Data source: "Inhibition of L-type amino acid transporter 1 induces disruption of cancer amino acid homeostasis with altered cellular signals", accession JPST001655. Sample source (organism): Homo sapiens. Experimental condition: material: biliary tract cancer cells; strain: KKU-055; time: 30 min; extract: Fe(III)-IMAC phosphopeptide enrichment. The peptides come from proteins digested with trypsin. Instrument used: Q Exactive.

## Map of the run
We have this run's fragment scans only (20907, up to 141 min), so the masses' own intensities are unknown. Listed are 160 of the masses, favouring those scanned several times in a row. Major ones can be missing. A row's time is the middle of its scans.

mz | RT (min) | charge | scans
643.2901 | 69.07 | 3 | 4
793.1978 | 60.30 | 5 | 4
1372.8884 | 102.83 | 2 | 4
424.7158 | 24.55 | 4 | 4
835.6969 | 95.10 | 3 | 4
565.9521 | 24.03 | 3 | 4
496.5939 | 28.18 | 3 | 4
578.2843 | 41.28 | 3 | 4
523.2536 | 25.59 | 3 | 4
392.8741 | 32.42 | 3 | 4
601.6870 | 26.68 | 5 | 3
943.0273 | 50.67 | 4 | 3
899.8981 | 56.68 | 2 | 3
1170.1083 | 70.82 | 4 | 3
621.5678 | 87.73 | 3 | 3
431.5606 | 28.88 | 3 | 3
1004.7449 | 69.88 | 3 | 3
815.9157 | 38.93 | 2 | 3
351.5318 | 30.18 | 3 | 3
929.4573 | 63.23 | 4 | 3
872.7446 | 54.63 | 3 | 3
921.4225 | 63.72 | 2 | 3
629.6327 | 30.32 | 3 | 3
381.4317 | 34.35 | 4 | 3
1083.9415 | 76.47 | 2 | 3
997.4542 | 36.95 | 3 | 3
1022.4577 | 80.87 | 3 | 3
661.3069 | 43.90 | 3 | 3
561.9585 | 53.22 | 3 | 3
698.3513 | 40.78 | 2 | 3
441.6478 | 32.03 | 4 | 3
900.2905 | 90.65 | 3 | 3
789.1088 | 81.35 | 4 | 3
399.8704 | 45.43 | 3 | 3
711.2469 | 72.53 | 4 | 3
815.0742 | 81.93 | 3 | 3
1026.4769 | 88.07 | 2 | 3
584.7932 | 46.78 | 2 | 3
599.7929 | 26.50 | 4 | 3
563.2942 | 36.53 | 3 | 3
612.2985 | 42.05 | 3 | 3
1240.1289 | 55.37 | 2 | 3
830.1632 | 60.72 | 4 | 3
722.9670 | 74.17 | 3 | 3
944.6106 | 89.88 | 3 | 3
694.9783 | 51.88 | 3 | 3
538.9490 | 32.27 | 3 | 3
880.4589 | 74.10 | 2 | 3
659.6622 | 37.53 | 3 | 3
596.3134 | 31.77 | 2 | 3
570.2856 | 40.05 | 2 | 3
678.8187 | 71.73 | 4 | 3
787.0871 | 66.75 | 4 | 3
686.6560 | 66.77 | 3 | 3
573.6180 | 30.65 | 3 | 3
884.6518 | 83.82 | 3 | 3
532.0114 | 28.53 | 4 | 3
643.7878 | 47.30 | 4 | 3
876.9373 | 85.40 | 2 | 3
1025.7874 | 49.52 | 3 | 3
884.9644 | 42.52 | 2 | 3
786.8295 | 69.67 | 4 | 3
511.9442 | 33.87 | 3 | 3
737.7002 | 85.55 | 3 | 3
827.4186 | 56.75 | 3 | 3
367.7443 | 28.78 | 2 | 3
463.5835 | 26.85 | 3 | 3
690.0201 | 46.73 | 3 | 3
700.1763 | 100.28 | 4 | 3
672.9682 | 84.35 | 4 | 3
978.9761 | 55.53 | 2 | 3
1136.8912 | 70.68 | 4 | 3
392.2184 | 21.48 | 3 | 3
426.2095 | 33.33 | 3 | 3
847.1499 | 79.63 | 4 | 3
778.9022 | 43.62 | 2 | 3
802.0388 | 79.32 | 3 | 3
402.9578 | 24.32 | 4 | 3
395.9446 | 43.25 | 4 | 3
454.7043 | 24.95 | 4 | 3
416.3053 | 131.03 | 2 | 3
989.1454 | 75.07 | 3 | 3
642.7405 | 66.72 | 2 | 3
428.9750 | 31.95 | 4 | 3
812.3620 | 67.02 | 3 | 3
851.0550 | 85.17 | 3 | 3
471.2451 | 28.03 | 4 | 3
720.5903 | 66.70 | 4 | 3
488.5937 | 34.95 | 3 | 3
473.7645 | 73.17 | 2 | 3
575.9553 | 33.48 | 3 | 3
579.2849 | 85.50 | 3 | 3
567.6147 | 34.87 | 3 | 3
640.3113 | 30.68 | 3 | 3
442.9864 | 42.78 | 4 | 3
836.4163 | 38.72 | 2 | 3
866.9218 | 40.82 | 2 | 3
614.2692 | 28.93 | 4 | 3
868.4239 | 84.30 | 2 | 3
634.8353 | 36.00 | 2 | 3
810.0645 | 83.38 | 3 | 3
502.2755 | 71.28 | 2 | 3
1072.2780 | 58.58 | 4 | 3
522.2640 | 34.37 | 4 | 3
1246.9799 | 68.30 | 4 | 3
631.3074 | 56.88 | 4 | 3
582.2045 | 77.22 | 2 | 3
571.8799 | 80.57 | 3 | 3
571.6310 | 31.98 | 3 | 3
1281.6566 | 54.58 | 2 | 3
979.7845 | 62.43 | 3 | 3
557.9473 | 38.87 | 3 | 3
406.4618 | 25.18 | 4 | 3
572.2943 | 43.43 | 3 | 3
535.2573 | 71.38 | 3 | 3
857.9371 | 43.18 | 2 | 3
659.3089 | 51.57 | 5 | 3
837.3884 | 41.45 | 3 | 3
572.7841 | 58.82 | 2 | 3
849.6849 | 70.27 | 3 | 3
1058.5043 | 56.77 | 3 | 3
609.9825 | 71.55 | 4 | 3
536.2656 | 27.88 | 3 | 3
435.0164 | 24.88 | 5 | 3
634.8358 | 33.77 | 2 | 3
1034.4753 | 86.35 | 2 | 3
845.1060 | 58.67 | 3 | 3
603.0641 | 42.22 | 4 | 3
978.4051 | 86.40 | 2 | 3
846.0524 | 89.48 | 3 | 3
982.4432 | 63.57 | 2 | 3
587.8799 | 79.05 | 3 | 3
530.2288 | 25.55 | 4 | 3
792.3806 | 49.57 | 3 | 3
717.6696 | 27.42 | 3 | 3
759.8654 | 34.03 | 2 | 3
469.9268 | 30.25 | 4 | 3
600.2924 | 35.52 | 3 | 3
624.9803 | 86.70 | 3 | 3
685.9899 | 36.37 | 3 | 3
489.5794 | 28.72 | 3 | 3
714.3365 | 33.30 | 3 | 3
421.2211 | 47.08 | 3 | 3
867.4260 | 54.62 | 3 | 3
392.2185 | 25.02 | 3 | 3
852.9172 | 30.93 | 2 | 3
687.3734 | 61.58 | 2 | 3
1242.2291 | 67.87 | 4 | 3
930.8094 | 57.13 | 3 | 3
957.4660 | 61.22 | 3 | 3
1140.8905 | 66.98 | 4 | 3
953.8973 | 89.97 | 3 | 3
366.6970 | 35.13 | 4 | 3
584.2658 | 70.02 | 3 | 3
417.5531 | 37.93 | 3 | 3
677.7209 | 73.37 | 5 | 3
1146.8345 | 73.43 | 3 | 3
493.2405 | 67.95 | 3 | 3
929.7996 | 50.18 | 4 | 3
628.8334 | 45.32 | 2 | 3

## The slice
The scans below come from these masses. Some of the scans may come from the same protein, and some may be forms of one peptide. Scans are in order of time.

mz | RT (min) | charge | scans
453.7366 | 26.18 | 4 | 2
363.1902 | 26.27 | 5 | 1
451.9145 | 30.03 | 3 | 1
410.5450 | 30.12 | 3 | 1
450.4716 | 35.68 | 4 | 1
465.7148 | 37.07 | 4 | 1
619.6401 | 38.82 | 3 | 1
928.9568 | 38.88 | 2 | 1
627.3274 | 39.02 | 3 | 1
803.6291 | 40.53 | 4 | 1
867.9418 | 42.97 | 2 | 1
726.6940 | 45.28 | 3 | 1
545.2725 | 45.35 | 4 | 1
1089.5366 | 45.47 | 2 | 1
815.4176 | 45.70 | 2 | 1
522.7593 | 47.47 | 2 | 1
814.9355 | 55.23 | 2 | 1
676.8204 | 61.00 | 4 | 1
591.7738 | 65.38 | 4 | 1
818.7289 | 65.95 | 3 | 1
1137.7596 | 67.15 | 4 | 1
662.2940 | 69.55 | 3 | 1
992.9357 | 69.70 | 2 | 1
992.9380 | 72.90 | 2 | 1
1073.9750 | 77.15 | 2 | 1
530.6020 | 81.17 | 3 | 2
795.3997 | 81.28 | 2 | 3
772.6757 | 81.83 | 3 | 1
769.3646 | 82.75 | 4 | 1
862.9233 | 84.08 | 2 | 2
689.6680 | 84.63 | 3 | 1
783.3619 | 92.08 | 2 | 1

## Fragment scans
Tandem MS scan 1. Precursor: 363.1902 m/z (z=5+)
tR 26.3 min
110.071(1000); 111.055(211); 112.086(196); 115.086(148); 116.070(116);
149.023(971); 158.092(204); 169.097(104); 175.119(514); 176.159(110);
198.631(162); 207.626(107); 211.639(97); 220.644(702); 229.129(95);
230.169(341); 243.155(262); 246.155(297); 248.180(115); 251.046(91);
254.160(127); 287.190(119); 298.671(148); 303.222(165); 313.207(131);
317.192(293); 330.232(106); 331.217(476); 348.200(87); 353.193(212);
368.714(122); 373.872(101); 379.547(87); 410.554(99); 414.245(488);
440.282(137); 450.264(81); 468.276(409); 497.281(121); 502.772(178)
Proposed peptide: (tmt)-THQPERPRS(ph)PAAR
Probability correct: 0.99
What each peak is: 110.071 = imm(H), 175.119 = y1, 414.245 = y4, 331.217 = b1, 468.276 = b2, 230.169 = whole tag, 246.155 = y2, 317.192 = y3, 158.092 = y1-17, 112.086 = imm(R-17), 303.222 = a1, 298.671 = b3^2, 440.282 = a2, 254.160 = int. RP, 368.714 = y7-98^2, 207.626 = y4^2, 169.097 = int. PA, 229.129 = y2-17, 450.264 = b2-18

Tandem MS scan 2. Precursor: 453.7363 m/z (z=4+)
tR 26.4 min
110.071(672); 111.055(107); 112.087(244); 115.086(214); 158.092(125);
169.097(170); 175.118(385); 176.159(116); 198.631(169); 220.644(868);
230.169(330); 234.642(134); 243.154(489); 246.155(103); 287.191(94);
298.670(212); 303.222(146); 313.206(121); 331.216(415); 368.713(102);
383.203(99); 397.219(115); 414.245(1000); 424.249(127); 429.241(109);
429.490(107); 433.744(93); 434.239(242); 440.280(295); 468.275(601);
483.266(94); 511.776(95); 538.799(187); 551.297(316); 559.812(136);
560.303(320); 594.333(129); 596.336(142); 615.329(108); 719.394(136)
The same neutral mass as scan 1, at another charge and at about the same time. Recurring here: scan 1's b1, b2, b3^2, y1, y2 and y4.
Proposed peptide: (tmt)-THQPERPRS(ph)PAAR
Probability correct: 0.99
What each peak is: 414.245 = y4, 110.071 = imm(H), 468.275 = b2, 331.216 = b1, 175.118 = y1, 230.169 = whole tag, 440.280 = a2, 112.087 = imm(R-17), 298.670 = b3^2, 169.097 = int. PA, 303.222 = a1, 596.336 = b3, 559.812 = y10-98^2, 234.642 = b2^2, 158.092 = y1-17, 397.219 = y4-17, 429.241 = p-98^4, 429.490 = p-98^4 iso1, 246.155 = y2, 368.713 = y7-98^2, 383.203 = int. PER, 483.266 = y5-98

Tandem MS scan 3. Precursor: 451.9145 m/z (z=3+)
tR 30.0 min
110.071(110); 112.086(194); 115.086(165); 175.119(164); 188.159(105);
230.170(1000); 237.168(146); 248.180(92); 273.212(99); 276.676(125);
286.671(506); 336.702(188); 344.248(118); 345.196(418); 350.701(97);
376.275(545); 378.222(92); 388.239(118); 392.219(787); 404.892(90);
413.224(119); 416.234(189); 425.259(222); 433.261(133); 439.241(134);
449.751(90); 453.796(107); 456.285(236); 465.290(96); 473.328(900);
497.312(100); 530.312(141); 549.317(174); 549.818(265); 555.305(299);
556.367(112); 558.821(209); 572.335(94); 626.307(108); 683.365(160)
Proposed peptide: (tmt)-DARQT(ph)PK(tmt)
Probability correct: 0.99
What each peak is: 230.170 = whole tag, 473.328 = y2, 392.219 = b5-98^2, 376.275 = y1, 286.671 = b3^2, 345.196 = b1, 555.305 = b3-17, 456.285 = y6-98^2, 112.086 = imm(R-17), 416.234 = b2, 683.365 = b4-17, 237.168 = y2^2, 388.239 = a2, 556.367 = y3-98, 350.701 = b4^2, 572.335 = b3

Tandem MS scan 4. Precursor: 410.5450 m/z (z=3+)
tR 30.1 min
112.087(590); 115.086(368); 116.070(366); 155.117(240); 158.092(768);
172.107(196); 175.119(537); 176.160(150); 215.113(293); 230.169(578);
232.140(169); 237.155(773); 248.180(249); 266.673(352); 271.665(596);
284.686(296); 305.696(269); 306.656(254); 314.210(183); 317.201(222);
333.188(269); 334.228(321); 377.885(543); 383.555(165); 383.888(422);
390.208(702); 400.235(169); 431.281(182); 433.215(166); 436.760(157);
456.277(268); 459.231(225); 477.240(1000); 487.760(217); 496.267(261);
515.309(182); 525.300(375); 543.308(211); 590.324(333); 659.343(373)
Proposed peptide: (tmt)-SRS(ph)LSGTGR
Probability correct: 0.99
What each peak is: 477.240 = y5, 237.155 = b2^2, 158.092 = y1-17, 390.208 = y4, 271.665 = b3-98^2, 112.087 = imm(R-17), 230.169 = whole tag, 377.885 = p-98^3, 175.119 = y1, 659.343 = y7-98, 590.324 = y6, 215.113 = y2-17, 333.188 = y3, 456.277 = b2-17, 459.231 = y5-18, 317.201 = b1, 232.140 = y2, 400.235 = b6-98^2

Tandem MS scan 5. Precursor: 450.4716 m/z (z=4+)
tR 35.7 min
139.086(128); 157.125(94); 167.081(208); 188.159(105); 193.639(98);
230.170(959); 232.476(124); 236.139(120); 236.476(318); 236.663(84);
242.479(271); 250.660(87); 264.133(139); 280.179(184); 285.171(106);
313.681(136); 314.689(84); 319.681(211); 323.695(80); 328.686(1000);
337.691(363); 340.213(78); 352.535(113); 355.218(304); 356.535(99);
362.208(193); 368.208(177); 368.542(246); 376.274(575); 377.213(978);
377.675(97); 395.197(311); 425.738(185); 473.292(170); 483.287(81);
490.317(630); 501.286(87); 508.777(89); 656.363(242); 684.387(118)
Proposed peptide: (tmt)-RNS(ph)SPPPS(ph)PNK(tmt)
Probability correct: 0.50
Also possible: (tmt)-RNSS(ph)PPPS(ph)PNK(tmt) (0.45)
Positional isomers that this scan does not fully resolve.
What each peak is (top candidate): 328.686 = b4-98^2, 377.213 = b5-98^2, 230.170 = whole tag, 490.317 = y2, 376.274 = y1, 656.363 = b4-98, 425.738 = b6-98^2, 473.292 = y2-17, 285.171 = b3-98^2, 193.639 = b1^2, 377.675 = b4^2, 250.660 = b2^2, 483.287 = b2-17

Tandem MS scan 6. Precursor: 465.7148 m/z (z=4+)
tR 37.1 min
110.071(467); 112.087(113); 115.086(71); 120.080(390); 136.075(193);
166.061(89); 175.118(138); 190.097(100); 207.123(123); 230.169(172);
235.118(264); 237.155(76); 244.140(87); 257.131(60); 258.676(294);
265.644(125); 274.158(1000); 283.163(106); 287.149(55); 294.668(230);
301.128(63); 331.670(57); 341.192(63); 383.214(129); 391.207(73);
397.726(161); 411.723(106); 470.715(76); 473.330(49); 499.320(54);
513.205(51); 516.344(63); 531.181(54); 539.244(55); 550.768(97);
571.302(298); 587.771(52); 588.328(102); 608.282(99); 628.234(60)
Proposed peptide: (tmt)-SRDPHYDDFRS(ph)R
Probability correct: 0.99
What each peak is: 274.158 = y4-98^2, 110.071 = imm(H), 120.080 = imm(F), 571.302 = b3-17, 235.118 = int. PH, 294.668 = b3^2, 136.075 = imm(Y), 230.169 = whole tag, 175.118 = y1, 207.123 = int. PH-28, 112.087 = imm(R-17), 411.723 = b5^2, 588.328 = b3, 608.282 = b8^2, 550.768 = b7^2, 244.140 = y2-98, 237.155 = b2^2, 470.715 = y7-98^2, 301.128 = int. HY, 628.234 = int. PHYDD, 331.670 = y5-98^2, 539.244 = y8-98^2, 531.181 = int. HYDD, 587.771 = y9-98^2, 513.205 = int. DPHY

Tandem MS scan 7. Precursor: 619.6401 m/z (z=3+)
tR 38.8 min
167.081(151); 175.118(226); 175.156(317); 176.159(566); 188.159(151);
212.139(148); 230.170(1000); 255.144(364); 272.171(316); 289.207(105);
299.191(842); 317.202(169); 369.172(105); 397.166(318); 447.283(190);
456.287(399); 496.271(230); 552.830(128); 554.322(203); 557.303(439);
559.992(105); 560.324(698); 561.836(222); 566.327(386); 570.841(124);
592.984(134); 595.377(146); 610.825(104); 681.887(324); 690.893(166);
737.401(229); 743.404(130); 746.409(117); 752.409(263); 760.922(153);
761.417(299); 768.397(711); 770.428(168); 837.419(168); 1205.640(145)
Proposed peptide: (tmt)-S(ph)PAK(tmt)S(ph)PNPSTPR
Probability correct: 0.99
What each peak is: 230.170 = whole tag, 768.397 = y7, 557.303 = y5, 255.144 = y2-17, 681.887 = y11-98^2, 397.166 = b1, 272.171 = y2, 496.271 = b5-98^2, 175.118 = y1, 837.419 = y8-98, 369.172 = a1

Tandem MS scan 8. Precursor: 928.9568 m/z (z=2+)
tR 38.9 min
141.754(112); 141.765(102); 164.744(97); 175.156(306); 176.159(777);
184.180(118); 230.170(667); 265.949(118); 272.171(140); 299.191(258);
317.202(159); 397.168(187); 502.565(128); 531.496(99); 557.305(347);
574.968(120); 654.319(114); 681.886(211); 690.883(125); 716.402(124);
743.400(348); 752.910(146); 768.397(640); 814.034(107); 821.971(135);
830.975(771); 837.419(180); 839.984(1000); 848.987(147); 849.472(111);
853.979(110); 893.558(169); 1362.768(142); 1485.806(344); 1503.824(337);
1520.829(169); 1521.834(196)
The same neutral mass as scan 7, at another charge and at about the same time. Recurring here: scan 7's b1, y2, y5 and y7.
Proposed peptide: (tmt)-S(ph)PAK(tmt)S(ph)PNPSTPR
Probability correct: 0.90
What each peak is: 230.170 = whole tag, 768.397 = y7, 557.305 = y5, 681.886 = y11-98^2, 397.168 = b1, 837.419 = y8-98, 1362.768 = y11-98, 272.171 = y2, 654.319 = y6-17

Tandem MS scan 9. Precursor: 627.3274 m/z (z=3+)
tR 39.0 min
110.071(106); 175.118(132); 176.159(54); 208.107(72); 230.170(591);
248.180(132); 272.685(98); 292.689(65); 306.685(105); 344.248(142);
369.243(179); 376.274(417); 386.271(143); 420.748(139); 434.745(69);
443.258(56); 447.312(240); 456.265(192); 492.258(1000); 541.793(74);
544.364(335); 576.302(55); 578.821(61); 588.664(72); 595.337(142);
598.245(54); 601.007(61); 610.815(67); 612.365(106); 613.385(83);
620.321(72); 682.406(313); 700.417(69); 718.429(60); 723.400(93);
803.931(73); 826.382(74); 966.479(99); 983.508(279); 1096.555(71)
Proposed peptide: (tmt)-RPEQQDVSS(ph)PAK(tmt)
Probability correct: 0.50
Also possible: (tmt)-RPEQQDVS(ph)SPAK(tmt) (0.45)
Positional isomers that this scan does not fully resolve.
What each peak is (top candidate): 492.258 = b6^2, 230.170 = whole tag, 376.274 = y1, 544.364 = y3, 983.508 = b6, 447.312 = y2, 386.271 = b1, 595.337 = b3-17, 612.365 = b3, 306.685 = b3^2, 966.479 = b6-17, 272.685 = y3^2, 723.400 = b4-17, 613.385 = y4-98, 541.793 = b7^2, 434.745 = b5^2, 700.417 = y5-98, 576.302 = b8-18^2, 598.245 = int. PEQQD

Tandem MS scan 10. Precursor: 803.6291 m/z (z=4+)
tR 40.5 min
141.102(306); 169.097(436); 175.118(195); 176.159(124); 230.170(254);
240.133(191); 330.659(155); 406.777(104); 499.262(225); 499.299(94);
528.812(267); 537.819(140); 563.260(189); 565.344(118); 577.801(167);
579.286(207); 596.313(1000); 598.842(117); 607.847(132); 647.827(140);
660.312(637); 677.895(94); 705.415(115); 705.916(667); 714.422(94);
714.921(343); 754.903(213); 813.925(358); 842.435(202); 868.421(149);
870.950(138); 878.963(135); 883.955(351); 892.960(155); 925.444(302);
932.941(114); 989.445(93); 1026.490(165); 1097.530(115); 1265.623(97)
Proposed peptide: (tmt)-RK(tmt)S(ph)EDGTPAEDGTPAATGGSQPPSM(ox)GR
Probability correct: 0.85
What each peak is: 596.313 = y6-64, 660.312 = y6, 813.925 = b11-98^2, 925.444 = y10-64, 528.812 = b5-98^2, 230.170 = whole tag, 499.262 = y5-64, 842.435 = b12-98^2, 175.118 = y1, 240.133 = int. PAA, 563.260 = y5, 577.801 = b5^2, 1026.490 = y11-64, 330.659 = y6^2, 892.960 = b13-98^2, 868.421 = y9-64, 647.827 = b7-18^2, 607.847 = b7-98^2, 1097.530 = y12-64, 932.941 = b13-18^2, 406.777 = b3-98^2, 1265.623 = y14-64, 989.445 = y10

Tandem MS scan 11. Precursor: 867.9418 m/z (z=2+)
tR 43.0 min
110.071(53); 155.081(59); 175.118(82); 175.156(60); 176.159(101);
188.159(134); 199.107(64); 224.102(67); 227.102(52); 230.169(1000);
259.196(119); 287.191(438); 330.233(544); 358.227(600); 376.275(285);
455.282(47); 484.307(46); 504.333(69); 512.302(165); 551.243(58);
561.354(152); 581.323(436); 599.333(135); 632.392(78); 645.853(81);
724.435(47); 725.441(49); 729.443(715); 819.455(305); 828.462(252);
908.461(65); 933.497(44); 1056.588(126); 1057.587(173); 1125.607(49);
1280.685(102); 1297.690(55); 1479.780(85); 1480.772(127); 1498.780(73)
Proposed peptide: (tmt)-GAPGS(ph)PTEPAGQK(tmt)
Probability correct: 0.85
Also possible: (tmt)-GAPGSPT(ph)EPAGQK(tmt) (0.10)
Positional isomers that this scan does not fully resolve.
What each peak is (top candidate): 230.169 = whole tag, 729.443 = y5, 358.227 = b2, 330.233 = a2, 287.191 = b1, 581.323 = b5-98, 376.275 = y1, 512.302 = b4, 561.354 = y3, 1056.588 = y8, 259.196 = a1, 632.392 = y4, 504.333 = y2, 908.461 = b8-98, 199.107 = int. PT, 155.081 = int. PG, 227.102 = int. EP, 1125.607 = y9-98, 455.282 = b3, 484.307 = a4

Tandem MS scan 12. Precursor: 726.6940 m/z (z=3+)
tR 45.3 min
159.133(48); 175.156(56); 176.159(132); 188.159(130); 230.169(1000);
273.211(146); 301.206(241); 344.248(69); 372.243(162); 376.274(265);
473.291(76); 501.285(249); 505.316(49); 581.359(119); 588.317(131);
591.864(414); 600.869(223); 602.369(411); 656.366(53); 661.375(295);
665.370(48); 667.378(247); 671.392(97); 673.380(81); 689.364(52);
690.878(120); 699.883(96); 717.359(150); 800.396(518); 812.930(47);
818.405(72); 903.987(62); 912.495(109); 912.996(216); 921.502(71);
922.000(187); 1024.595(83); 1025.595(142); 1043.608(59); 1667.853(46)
Proposed peptide: (tmt)-AAESET(ph)PGK(tmt)S(ph)PEK(tmt)
Probability correct: 0.99
What each peak is: 230.169 = whole tag, 800.396 = b6-98, 591.864 = y7-98^2, 602.369 = y3, 376.274 = y1, 501.285 = b3, 301.206 = b1, 372.243 = b2, 717.359 = b5, 273.211 = a1, 588.317 = b4, 671.392 = y4-98, 473.291 = a3, 344.248 = a2, 656.366 = b9-98^2, 689.364 = a5, 505.316 = y2

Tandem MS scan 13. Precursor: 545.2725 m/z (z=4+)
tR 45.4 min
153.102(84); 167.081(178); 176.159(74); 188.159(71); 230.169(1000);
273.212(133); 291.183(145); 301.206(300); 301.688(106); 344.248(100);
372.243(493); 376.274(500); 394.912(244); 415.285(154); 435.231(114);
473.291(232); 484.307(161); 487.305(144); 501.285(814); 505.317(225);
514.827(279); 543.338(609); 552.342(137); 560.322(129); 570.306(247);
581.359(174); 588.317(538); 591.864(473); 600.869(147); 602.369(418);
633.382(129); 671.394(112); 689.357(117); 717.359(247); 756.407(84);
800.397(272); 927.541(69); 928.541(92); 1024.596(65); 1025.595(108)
The same neutral mass as scan 12, at another charge and at about the same time. Recurring here: that scan's b1, b2, b3, b4, b5, y1, y2 and y3.
Proposed peptide: (tmt)-AAESET(ph)PGK(tmt)S(ph)PEK(tmt)
Probability correct: 0.99
What each peak is: 230.169 = whole tag, 501.285 = b3, 543.338 = y6-98^2, 588.317 = b4, 376.274 = y1, 372.243 = b2, 591.864 = y7-98^2, 602.369 = y3, 301.206 = b1, 514.827 = y5-98^2, 800.397 = b6-98, 717.359 = b5, 570.306 = b4-18, 473.291 = a3, 505.317 = y2, 415.285 = int. GK(tmt), 487.305 = y2-18, 273.212 = a1, 560.322 = a4, 671.394 = y4-98, 301.688 = y3^2, 344.248 = a2

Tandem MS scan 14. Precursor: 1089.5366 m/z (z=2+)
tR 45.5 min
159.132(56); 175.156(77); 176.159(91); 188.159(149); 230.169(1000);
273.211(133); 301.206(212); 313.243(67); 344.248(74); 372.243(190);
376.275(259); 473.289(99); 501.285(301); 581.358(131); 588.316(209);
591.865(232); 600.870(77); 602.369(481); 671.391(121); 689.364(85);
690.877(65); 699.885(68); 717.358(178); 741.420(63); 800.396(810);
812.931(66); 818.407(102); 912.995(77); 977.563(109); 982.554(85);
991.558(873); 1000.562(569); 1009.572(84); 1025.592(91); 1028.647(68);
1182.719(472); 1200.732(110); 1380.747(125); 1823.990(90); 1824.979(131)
The same neutral mass as scan 12, in a different charge state and at about the same time. The peaks in common include that scan's b1, b2, b3, b4, b5, y1 and y3.
Proposed peptide: (tmt)-AAESET(ph)PGK(tmt)S(ph)PEK(tmt)
Probability correct: 0.99
What each peak is: 230.169 = whole tag, 800.396 = b6-98, 602.369 = y3, 1182.719 = y7-98, 501.285 = b3, 376.275 = y1, 591.865 = y7-98^2, 301.206 = b1, 588.316 = b4, 372.243 = b2, 717.358 = b5, 273.211 = a1, 671.391 = y4-98, 473.289 = a3, 689.364 = a5, 344.248 = a2, 1028.647 = y5-98

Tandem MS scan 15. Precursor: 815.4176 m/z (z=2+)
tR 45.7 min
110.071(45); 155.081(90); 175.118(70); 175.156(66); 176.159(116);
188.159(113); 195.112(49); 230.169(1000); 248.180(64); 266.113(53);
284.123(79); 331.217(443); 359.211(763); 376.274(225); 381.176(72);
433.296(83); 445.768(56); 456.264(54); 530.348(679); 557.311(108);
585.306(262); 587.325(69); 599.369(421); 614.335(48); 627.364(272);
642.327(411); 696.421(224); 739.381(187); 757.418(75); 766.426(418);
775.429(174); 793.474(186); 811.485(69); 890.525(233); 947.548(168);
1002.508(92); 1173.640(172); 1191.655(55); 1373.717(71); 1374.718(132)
Proposed peptide: (tmt)-EPEGPPPS(ph)PGK(tmt)
Probability correct: 0.99
What each peak is: 230.169 = whole tag, 359.211 = b1, 530.348 = y3, 331.217 = a1, 599.369 = y4-98, 766.426 = p-98^2, 642.327 = b4, 585.306 = b3, 890.525 = y7-98, 376.274 = y1, 696.421 = y5-98, 739.381 = b5, 793.474 = y6-98, 1173.640 = y10-98, 947.548 = y8-98, 557.311 = a3, 1002.508 = b8-98, 155.081 = int. GP, 433.296 = y2, 284.123 = int. PEG, 381.176 = int. PEGP, 587.325 = y10-98^2, 445.768 = y7-98^2, 456.264 = b2, 266.113 = int. PEG-18, 195.112 = int. PP, 614.335 = a4

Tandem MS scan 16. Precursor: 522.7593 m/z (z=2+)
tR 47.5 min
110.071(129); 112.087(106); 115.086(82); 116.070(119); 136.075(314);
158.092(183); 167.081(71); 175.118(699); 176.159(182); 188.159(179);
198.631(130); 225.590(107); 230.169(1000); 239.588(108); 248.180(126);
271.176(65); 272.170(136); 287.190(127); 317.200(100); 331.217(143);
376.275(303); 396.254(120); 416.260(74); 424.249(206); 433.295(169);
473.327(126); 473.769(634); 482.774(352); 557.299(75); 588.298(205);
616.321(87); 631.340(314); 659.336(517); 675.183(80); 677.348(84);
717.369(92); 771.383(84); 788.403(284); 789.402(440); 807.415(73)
Proposed peptide: (tmt)-TMS(ph)GAIR
Probability correct: 0.95
What each peak is: 230.169 = whole tag, 175.118 = y1, 473.769 = p-98^2, 659.336 = b5-98, 588.298 = b4-98, 158.092 = y1-17, 331.217 = b1, 112.087 = imm(R-17), 616.321 = y6-98, 416.260 = y4, 271.176 = y2-17

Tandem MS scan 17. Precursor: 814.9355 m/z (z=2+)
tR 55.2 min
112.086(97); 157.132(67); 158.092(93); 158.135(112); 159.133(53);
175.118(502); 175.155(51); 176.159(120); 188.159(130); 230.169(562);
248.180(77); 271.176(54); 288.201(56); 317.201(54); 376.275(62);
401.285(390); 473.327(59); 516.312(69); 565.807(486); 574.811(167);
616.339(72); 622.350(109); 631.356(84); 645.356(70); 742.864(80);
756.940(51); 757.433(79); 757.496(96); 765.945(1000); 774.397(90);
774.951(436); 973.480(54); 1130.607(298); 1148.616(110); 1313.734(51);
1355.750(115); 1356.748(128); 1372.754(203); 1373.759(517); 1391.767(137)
Proposed peptide: (tmt)-SK(tmt)T(ph)EEDILR
Probability correct: 0.90
Also possible: (tmt)-S(ph)K(tmt)TEEDILR (0.05)
Positional isomers that this scan does not fully resolve.
What each peak is (top candidate): 765.945 = p-98^2, 230.169 = whole tag, 175.118 = y1, 565.807 = b6-98^2, 401.285 = y3, 1130.607 = b6-98, 622.350 = b7-98^2, 112.086 = imm(R-17), 757.496 = b3-98, 158.092 = y1-17, 774.397 = y6, 645.356 = y5, 516.312 = y4, 288.201 = y2, 271.176 = y2-17, 317.201 = b1

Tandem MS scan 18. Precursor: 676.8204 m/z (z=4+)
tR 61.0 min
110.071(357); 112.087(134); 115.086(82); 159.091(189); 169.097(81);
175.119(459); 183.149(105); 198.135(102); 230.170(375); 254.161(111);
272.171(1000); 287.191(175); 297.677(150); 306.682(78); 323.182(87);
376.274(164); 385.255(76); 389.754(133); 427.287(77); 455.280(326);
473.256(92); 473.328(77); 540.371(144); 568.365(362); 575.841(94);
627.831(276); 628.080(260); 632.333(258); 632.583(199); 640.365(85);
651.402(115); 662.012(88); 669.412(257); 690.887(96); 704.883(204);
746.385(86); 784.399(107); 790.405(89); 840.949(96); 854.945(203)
Proposed peptide: (tmt)-GPALTPIRDEEWGGHS(ph)PRS(ph)PR
Probability correct: 0.99
What each peak is: 272.171 = y2, 175.119 = y1, 230.170 = whole tag, 568.365 = b4, 110.071 = imm(H), 455.280 = b3, 669.412 = b5, 704.883 = b11^2, 854.945 = b14^2, 159.091 = imm(W), 287.191 = b1, 297.677 = y5-98^2, 540.371 = a4, 112.087 = imm(R-17), 651.402 = b5-18, 254.161 = y2-18, 575.841 = b9^2, 640.365 = b10^2, 169.097 = int. PA, 427.287 = a3

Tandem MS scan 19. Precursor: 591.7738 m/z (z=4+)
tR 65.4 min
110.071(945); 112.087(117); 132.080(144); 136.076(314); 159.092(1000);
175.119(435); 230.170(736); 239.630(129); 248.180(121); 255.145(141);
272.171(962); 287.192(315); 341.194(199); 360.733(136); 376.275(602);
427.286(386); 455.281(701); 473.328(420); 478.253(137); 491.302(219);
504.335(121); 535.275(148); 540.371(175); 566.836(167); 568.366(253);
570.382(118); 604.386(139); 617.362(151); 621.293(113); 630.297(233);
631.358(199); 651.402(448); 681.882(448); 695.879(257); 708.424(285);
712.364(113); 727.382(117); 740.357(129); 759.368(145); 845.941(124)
Against scan 18, this peptide measures about 340.19 Da lighter. Shared peaks include that scan's b1, b3, b4, y1 and y2.
Proposed peptide: (tmt)-GPALT(ph)PIRDEEWGGHS(ph)PR
Probability correct: 0.99
What each peak is: 159.092 = imm(W), 272.171 = y2, 110.071 = imm(H), 230.170 = whole tag, 455.281 = b3, 651.402 = b5-98, 175.119 = y1, 427.286 = a3, 287.192 = b1, 695.879 = b11-98^2, 568.366 = b4, 341.194 = y3-98, 631.358 = b10-98^2, 540.371 = a4, 566.836 = b9-98^2, 535.275 = y5-98, 759.368 = y13-98^2, 255.145 = y2-17, 478.253 = y4-98, 740.357 = int. PIRDEE, 239.630 = y4-98^2, 845.941 = b14-98^2, 112.087 = imm(R-17)

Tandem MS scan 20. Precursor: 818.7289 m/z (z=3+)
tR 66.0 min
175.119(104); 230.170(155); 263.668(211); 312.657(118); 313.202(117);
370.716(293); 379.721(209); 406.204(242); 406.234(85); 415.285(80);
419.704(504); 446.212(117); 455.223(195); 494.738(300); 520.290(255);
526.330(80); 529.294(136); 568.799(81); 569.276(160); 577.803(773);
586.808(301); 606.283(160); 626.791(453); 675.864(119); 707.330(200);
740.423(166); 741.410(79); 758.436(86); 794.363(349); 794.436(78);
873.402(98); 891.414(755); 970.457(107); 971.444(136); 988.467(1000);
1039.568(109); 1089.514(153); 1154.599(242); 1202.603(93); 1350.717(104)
Proposed peptide: (tmt)-ARS(ph)VDALDDLTPPSTAESGSR
Probability correct: 0.99
What each peak is: 988.467 = y10, 577.803 = b9-98^2, 891.414 = y9, 419.704 = b5^2, 626.791 = b9^2, 794.363 = y8, 494.738 = y10^2, 370.716 = b5-98^2, 520.290 = b8-98^2, 406.204 = y4, 1154.599 = b9-98, 263.668 = b3-98^2, 707.330 = y7, 455.223 = b6^2, 740.423 = b5-98, 606.283 = y6, 569.276 = b8^2, 230.170 = whole tag, 1089.514 = y11, 971.444 = y10-17, 312.657 = b3^2, 313.202 = b4-98^2, 446.212 = y9^2, 1039.568 = b8-98, 970.457 = y10-18, 175.119 = y1, 873.402 = y9-18, 1202.603 = y12, 406.234 = b6-98^2, 526.330 = b3-98

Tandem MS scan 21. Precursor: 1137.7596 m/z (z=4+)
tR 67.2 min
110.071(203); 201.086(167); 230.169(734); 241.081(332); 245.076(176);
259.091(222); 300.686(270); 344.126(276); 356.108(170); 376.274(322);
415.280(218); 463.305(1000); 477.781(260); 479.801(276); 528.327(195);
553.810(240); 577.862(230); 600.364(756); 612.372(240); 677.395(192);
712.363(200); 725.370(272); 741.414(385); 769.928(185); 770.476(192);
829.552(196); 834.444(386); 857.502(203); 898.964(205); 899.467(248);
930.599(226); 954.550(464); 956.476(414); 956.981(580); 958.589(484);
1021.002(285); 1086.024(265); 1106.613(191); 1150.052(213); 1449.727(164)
Proposed peptide: (tmt)-IK(tmt)EEPVS(ph)EEGEEDEEQEAEEEPMDTS(ph)PSGLHSK(tmt)
Probability correct: 0.80
Also possible: (tmt)-IK(tmt)EEPVS(ph)EEGEEDEEQEAEEEPMDT(ph)SPSGLHSK(tmt) (0.20)
Positional isomers that this scan does not fully resolve.
What each peak is (top candidate): 463.305 = y2, 600.364 = y3, 230.169 = whole tag, 956.981 = b13-98^2 iso1, 958.589 = b4, 954.550 = y7, 956.476 = b13-98^2, 834.444 = b11-98^2, 741.414 = b9-98^2, 241.081 = int. EE-18, 376.274 = y1, 1021.002 = b14-98^2, 344.126 = int. PMD, 479.801 = b4^2, 300.686 = y3^2, 477.781 = y7^2, 899.467 = b12-98^2 iso1, 612.372 = b7-98^2, 577.862 = b6^2, 930.599 = a4, 259.091 = int. EE, 415.280 = b3^2, 898.964 = b12-98^2, 110.071 = imm(H), 857.502 = y6, 829.552 = b3, 528.327 = b5^2, 770.476 = y5, 769.928 = b10-98^2, 245.076 = int. ED, 201.086 = int. EA

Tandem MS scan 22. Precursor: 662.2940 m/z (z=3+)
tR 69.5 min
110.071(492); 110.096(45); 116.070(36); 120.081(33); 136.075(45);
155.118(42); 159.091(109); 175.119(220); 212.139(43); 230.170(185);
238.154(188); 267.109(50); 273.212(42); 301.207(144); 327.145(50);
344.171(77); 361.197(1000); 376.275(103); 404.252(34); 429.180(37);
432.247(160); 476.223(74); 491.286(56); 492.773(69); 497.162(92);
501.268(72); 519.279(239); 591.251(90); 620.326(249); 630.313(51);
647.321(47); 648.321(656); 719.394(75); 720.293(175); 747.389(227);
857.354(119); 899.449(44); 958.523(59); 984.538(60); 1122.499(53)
Proposed peptide: (tmt)-AMSEVTS(ph)LHEDDWR
Probability correct: 0.75
Also possible: (tmt)-AMSEVT(ph)SLHEDDWR (0.20)
Positional isomers that this scan does not fully resolve.
What each peak is (top candidate): 361.197 = y2, 648.321 = b4, 110.071 = imm(H), 620.326 = a4, 519.279 = b3, 747.389 = b5, 175.119 = y1, 230.170 = whole tag, 720.293 = y5, 432.247 = b2, 301.207 = b1, 857.354 = y6, 159.091 = imm(W), 497.162 = int. EVTS(ph), 591.251 = y4, 344.171 = y2-17, 719.394 = a5, 476.223 = y3, 501.268 = b3-18, 491.286 = a3, 630.313 = b4-18, 267.109 = int. HE, 273.212 = a1, 429.180 = y6^2, 404.252 = a2

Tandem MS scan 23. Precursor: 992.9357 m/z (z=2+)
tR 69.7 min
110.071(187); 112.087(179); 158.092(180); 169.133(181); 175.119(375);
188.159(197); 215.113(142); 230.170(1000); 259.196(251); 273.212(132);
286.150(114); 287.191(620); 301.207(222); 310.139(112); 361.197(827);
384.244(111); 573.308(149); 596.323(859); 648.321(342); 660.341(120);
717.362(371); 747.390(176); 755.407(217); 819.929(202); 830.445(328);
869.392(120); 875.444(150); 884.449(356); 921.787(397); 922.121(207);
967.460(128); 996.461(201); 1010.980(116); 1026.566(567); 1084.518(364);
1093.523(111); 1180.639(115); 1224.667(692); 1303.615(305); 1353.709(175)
Proposed peptide: (tmt)-AMSEVTS(ph)LHEDDWR
Probability correct: 0.55
Also possible: (tmt)-AMSEVT(ph)SLHEDDWR (0.35)
Positional isomers that this scan does not fully resolve.
What each peak is (top candidate): 230.170 = whole tag, 361.197 = y2, 175.119 = y1, 648.321 = b4, 301.207 = b1, 110.071 = imm(H), 158.092 = y1-17, 112.087 = imm(R-17), 747.390 = b5, 273.212 = a1

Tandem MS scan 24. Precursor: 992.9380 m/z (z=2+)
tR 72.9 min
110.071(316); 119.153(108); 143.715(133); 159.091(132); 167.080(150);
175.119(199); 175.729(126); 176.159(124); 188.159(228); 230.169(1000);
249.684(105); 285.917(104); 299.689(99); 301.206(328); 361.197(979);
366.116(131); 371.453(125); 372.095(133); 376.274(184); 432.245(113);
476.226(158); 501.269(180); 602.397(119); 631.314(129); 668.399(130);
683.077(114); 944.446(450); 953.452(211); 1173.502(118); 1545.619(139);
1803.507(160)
Proposed peptide: (tmt)-AMS(ph)EVTSLHEDDWR
Probability correct: 0.80
What each peak is: 230.169 = whole tag, 361.197 = y2, 301.206 = b1, 110.071 = imm(H), 175.119 = y1, 501.269 = b3-98, 476.226 = y3, 159.091 = imm(W), 432.245 = b2

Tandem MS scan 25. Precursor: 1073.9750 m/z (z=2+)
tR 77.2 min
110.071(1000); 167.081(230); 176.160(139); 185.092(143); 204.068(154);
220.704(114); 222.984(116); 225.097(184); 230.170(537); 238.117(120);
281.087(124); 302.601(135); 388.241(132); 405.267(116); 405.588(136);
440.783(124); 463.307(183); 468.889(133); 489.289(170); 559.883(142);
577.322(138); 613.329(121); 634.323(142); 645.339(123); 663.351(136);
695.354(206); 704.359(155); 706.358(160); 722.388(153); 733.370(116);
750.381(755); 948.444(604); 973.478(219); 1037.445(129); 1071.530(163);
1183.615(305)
Proposed peptide: (tmt)-SATSSSPGS(ph)PLHSLETS(ph)L
Probability correct: 0.45
Also possible: (tmt)-SATSSSPGS(ph)PLHSLET(ph)SL (0.30); (tmt)-SATSSSPGS(ph)PLHS(ph)LETSL (0.10)
Positional isomers that this scan does not fully resolve.
What each peak is (top candidate): 110.071 = imm(H), 750.381 = b6, 230.170 = whole tag, 1183.615 = b11-98, 167.081 = int. SP-18, 973.478 = b9-98, 225.097 = int. HS, 489.289 = b3, 704.359 = b13-98^2, 722.388 = a6, 185.092 = int. SP, 663.351 = b5, 388.241 = b2, 281.087 = y2-18, 645.339 = b5-18

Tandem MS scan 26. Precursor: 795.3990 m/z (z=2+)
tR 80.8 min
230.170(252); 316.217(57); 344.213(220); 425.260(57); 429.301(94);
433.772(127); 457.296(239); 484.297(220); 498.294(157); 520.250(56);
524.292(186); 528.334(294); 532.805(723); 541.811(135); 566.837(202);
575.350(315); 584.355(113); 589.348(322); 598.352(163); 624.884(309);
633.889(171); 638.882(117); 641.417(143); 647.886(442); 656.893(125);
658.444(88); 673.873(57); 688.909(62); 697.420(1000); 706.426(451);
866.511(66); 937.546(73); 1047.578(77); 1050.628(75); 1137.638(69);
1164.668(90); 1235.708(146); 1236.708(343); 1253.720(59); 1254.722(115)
Proposed peptide: (tmt)-NLALS(ph)RES(ph)LVV
Probability correct: 0.99
What each peak is: 528.334 = b3, 230.170 = whole tag, 457.296 = b2, 344.213 = b1, 498.294 = b7-98^2, 641.417 = b4, 433.772 = b6-98^2, 429.301 = a2, 316.217 = a1

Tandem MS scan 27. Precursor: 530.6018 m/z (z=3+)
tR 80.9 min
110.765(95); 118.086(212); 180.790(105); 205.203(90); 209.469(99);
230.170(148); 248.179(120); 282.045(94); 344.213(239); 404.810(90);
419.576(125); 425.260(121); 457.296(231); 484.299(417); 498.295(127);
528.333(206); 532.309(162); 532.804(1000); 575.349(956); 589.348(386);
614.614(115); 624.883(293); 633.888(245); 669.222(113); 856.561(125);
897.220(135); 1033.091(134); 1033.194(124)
The same neutral mass as scan 26, in a different charge state and at about the same time. Recurring here: scan 26's b1, b2 and b3.
Proposed peptide: (tmt)-NLALS(ph)RES(ph)LVV
Probability correct: 0.99
What each peak is: 344.213 = b1, 457.296 = b2, 118.086 = y1, 528.333 = b3, 230.170 = whole tag, 498.295 = b7-98^2

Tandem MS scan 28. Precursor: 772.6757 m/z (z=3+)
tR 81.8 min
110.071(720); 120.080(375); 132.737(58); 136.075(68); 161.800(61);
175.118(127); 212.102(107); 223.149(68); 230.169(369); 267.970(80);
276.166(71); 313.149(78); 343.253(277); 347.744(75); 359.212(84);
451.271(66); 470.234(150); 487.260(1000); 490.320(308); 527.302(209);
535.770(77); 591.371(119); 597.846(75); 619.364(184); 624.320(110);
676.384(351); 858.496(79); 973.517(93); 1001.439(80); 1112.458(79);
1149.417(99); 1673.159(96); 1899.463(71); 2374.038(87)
Proposed peptide: (tmt)-LFEGLS(ph)DDEDDFHPNTR
Probability correct: 0.99
What each peak is: 487.260 = y4, 110.071 = imm(H), 120.080 = imm(F), 230.169 = whole tag, 676.384 = b4, 490.320 = b2, 343.253 = b1, 619.364 = b3, 470.234 = y4-17, 175.118 = y1, 591.371 = a3, 624.320 = y5, 212.102 = int. PN, 973.517 = b7-98, 1001.439 = y8, 858.496 = b6-98, 313.149 = int. PNT, 276.166 = y2

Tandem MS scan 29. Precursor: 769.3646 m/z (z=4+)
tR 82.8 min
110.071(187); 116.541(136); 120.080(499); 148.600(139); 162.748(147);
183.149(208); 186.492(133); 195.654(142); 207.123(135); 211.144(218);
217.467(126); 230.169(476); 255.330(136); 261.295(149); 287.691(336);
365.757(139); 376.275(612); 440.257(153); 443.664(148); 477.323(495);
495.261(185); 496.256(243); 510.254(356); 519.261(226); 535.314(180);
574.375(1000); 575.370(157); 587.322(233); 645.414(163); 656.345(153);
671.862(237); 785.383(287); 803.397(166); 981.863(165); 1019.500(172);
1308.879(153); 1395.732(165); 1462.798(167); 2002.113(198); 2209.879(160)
Proposed peptide: (tmt)-IEDS(ph)EPHIPLIDDTDAEDDAPTK(tmt)
Probability correct: 0.85
What each peak is: 574.375 = y3, 376.275 = y1, 477.323 = y2, 230.169 = whole tag, 510.254 = b7-98^2, 287.691 = y3^2, 785.383 = b5-98, 671.862 = b10-98^2, 587.322 = b3, 211.144 = int. IP, 183.149 = int. IP-28, 110.071 = imm(H), 1019.500 = b7-98, 645.414 = y4, 656.345 = b4-98

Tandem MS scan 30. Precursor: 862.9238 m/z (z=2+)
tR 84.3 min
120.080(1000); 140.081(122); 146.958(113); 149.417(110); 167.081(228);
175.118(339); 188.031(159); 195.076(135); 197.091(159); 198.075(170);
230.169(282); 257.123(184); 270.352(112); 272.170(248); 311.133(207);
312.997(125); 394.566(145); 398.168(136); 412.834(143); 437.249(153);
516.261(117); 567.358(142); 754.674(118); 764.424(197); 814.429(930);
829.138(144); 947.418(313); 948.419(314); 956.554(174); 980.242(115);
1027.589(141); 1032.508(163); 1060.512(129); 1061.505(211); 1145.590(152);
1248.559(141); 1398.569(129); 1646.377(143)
Proposed peptide: no peptide assigned

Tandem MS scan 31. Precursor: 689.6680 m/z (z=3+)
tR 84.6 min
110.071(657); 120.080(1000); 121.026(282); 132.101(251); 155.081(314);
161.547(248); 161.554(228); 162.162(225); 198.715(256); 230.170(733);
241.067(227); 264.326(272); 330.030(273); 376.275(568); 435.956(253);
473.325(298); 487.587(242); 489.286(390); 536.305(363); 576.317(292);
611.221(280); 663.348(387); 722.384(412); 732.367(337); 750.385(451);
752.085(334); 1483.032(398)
Proposed peptide: (tmt)-SATSSSPGS(ph)PLHSLETSL
Probability correct: 0.60
Also possible: (tmt)-SATSSSPGSPLHS(ph)LETSL (0.10); (tmt)-SATSSSPGSPLHSLET(ph)SL (0.05)
Positional isomers that this scan does not fully resolve.
What each peak is (top candidate): 230.170 = whole tag, 110.071 = imm(H), 750.385 = b6, 722.384 = a6, 489.286 = b3, 663.348 = b5, 732.367 = b6-18, 576.317 = b4, 132.101 = y1

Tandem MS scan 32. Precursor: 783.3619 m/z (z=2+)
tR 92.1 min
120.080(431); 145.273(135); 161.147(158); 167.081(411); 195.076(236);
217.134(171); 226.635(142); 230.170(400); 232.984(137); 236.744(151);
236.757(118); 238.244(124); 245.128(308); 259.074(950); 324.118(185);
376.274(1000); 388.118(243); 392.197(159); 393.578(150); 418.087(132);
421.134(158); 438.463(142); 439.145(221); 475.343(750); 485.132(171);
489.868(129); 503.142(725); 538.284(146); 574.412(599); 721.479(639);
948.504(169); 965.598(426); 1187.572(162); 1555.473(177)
Proposed peptide: (ac)-S(ph)M(ox)EDPFFVVK(tmt)
Probability correct: 0.99
What each peak is: 376.274 = y1, 259.074 = b2-98, 475.343 = y2, 503.142 = b4-98, 721.479 = y4, 574.412 = y3, 120.080 = imm(F), 965.598 = y6, 230.170 = whole tag, 245.128 = int. PF, 388.118 = b3-98, 217.134 = int. PF-28, 392.197 = int. PFF

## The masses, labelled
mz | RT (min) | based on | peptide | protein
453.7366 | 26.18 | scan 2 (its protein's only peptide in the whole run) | (tmt)-THQPERPRS(ph)PAAR | ZNF219 (rests on one peptide)
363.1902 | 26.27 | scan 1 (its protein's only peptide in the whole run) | (tmt)-THQPERPRS(ph)PAAR | ZNF219 (rests on one peptide)
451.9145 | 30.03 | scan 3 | (tmt)-DARQT(ph)PK(tmt) | RSL1D1
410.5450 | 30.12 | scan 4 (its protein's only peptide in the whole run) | (tmt)-SRS(ph)LSGTGR | KIAA0930 (rests on one peptide)
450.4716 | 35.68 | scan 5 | (tmt)-RNS(ph)SPPPS(ph)PNK(tmt) (site uncertain) | ATP2B1
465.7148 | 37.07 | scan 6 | (tmt)-SRDPHYDDFRS(ph)R | LSR
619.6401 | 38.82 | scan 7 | (tmt)-S(ph)PAK(tmt)S(ph)PNPSTPR | RSL1D1
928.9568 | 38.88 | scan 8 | (tmt)-S(ph)PAK(tmt)S(ph)PNPSTPR | RSL1D1
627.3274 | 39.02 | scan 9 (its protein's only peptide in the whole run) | (tmt)-RPEQQDVSS(ph)PAK(tmt) (site uncertain) | WNK2 (rests on one peptide)
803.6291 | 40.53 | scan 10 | (tmt)-RK(tmt)S(ph)EDGTPAEDGTPAATGGSQPPSM(ox)GR | MYBBP1A
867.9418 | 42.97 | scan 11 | (tmt)-GAPGS(ph)PTEPAGQK(tmt) (site uncertain) | MYBBP1A
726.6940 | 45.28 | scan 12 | (tmt)-AAESET(ph)PGK(tmt)S(ph)PEK(tmt) | RSL1D1
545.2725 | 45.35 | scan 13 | (tmt)-AAESET(ph)PGK(tmt)S(ph)PEK(tmt) | RSL1D1
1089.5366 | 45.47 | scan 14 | (tmt)-AAESET(ph)PGK(tmt)S(ph)PEK(tmt) | RSL1D1
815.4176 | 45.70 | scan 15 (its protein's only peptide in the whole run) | (tmt)-EPEGPPPS(ph)PGK(tmt) | FOXL2 (rests on one peptide)
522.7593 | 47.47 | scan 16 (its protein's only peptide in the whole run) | (tmt)-TMS(ph)GAIR | ZDHHC2 (rests on one peptide)
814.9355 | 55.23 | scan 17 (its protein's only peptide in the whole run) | (tmt)-SK(tmt)T(ph)EEDILR (site uncertain) | AP1AR (rests on one peptide)
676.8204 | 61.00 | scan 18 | (tmt)-GPALTPIRDEEWGGHS(ph)PRS(ph)PR | LSR
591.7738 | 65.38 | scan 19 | (tmt)-GPALT(ph)PIRDEEWGGHS(ph)PR | LSR
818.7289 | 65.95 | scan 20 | (tmt)-ARS(ph)VDALDDLTPPSTAESGSR | LSR
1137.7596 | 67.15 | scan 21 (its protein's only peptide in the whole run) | (tmt)-IK(tmt)EEPVS(ph)EEGEEDEEQEAEEEPMDTS(ph)PSGLHSK(tmt) (site uncertain) | POLR3E (rests on one peptide)
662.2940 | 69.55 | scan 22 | (tmt)-AMSEVTS(ph)LHEDDWR (site uncertain) | LSR
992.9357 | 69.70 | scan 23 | (tmt)-AMSEVTS(ph)LHEDDWR (site uncertain) | LSR
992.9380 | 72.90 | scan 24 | (tmt)-AMS(ph)EVTSLHEDDWR (uncertain) | LSR, if the peptide is right
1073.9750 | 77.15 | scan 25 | (tmt)-SATSSSPGS(ph)PLHSLETS(ph)L (site uncertain) | ATP2B1 (or a close relative)
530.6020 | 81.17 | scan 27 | (tmt)-NLALS(ph)RES(ph)LVV | LSR
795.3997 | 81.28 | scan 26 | (tmt)-NLALS(ph)RES(ph)LVV | LSR
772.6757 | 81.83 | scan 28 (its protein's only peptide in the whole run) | (tmt)-LFEGLS(ph)DDEDDFHPNTR | UBL7 (rests on one peptide)
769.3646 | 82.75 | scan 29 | (tmt)-IEDS(ph)EPHIPLIDDTDAEDDAPTK(tmt) | ATP2B1
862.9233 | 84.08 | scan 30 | not assigned | -
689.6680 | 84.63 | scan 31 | (tmt)-SATSSSPGS(ph)PLHSLETSL (uncertain) | ATP2B1 (or a close relative), if the peptide is right
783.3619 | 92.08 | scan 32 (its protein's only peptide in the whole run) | (ac)-S(ph)M(ox)EDPFFVVK(tmt) | STX6 (rests on one peptide)

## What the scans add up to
- Scans 3, 7, 8, 12, 13 and 14: 3 peptides of Ribosomal L1 domain-containing protein 1 (RSL1D1, O76021). These scans cover residues 392-403, 418-430 and 450-456 of its 490 residues.
- Scans 5, 25 and 29: 3 peptides of Plasma membrane calcium-transporting ATPase 1 (ATP2B1, P20020). These scans cover residues 1152-1185 and 1203-1220 of its 1220 residues. 1 of the peptides could also come from a close relative. Scan 31 may belong here too.
- Scans 6, 18, 19, 20, 22, 23, 26 and 27: 6 peptides of Lipolysis-stimulated lipoprotein receptor (LSR, Q86X29). These scans cover residues 430-443, 449-469, 491-511, 546-557 and 639-649 of its 649 residues. Scan 24 may belong here too.
- Scans 10 and 11: 2 peptides of Myb-binding protein 1A (MYBBP1A, Q9BQG0). These scans cover residues 1184-1210 and 1263-1275 of its 1328 residues.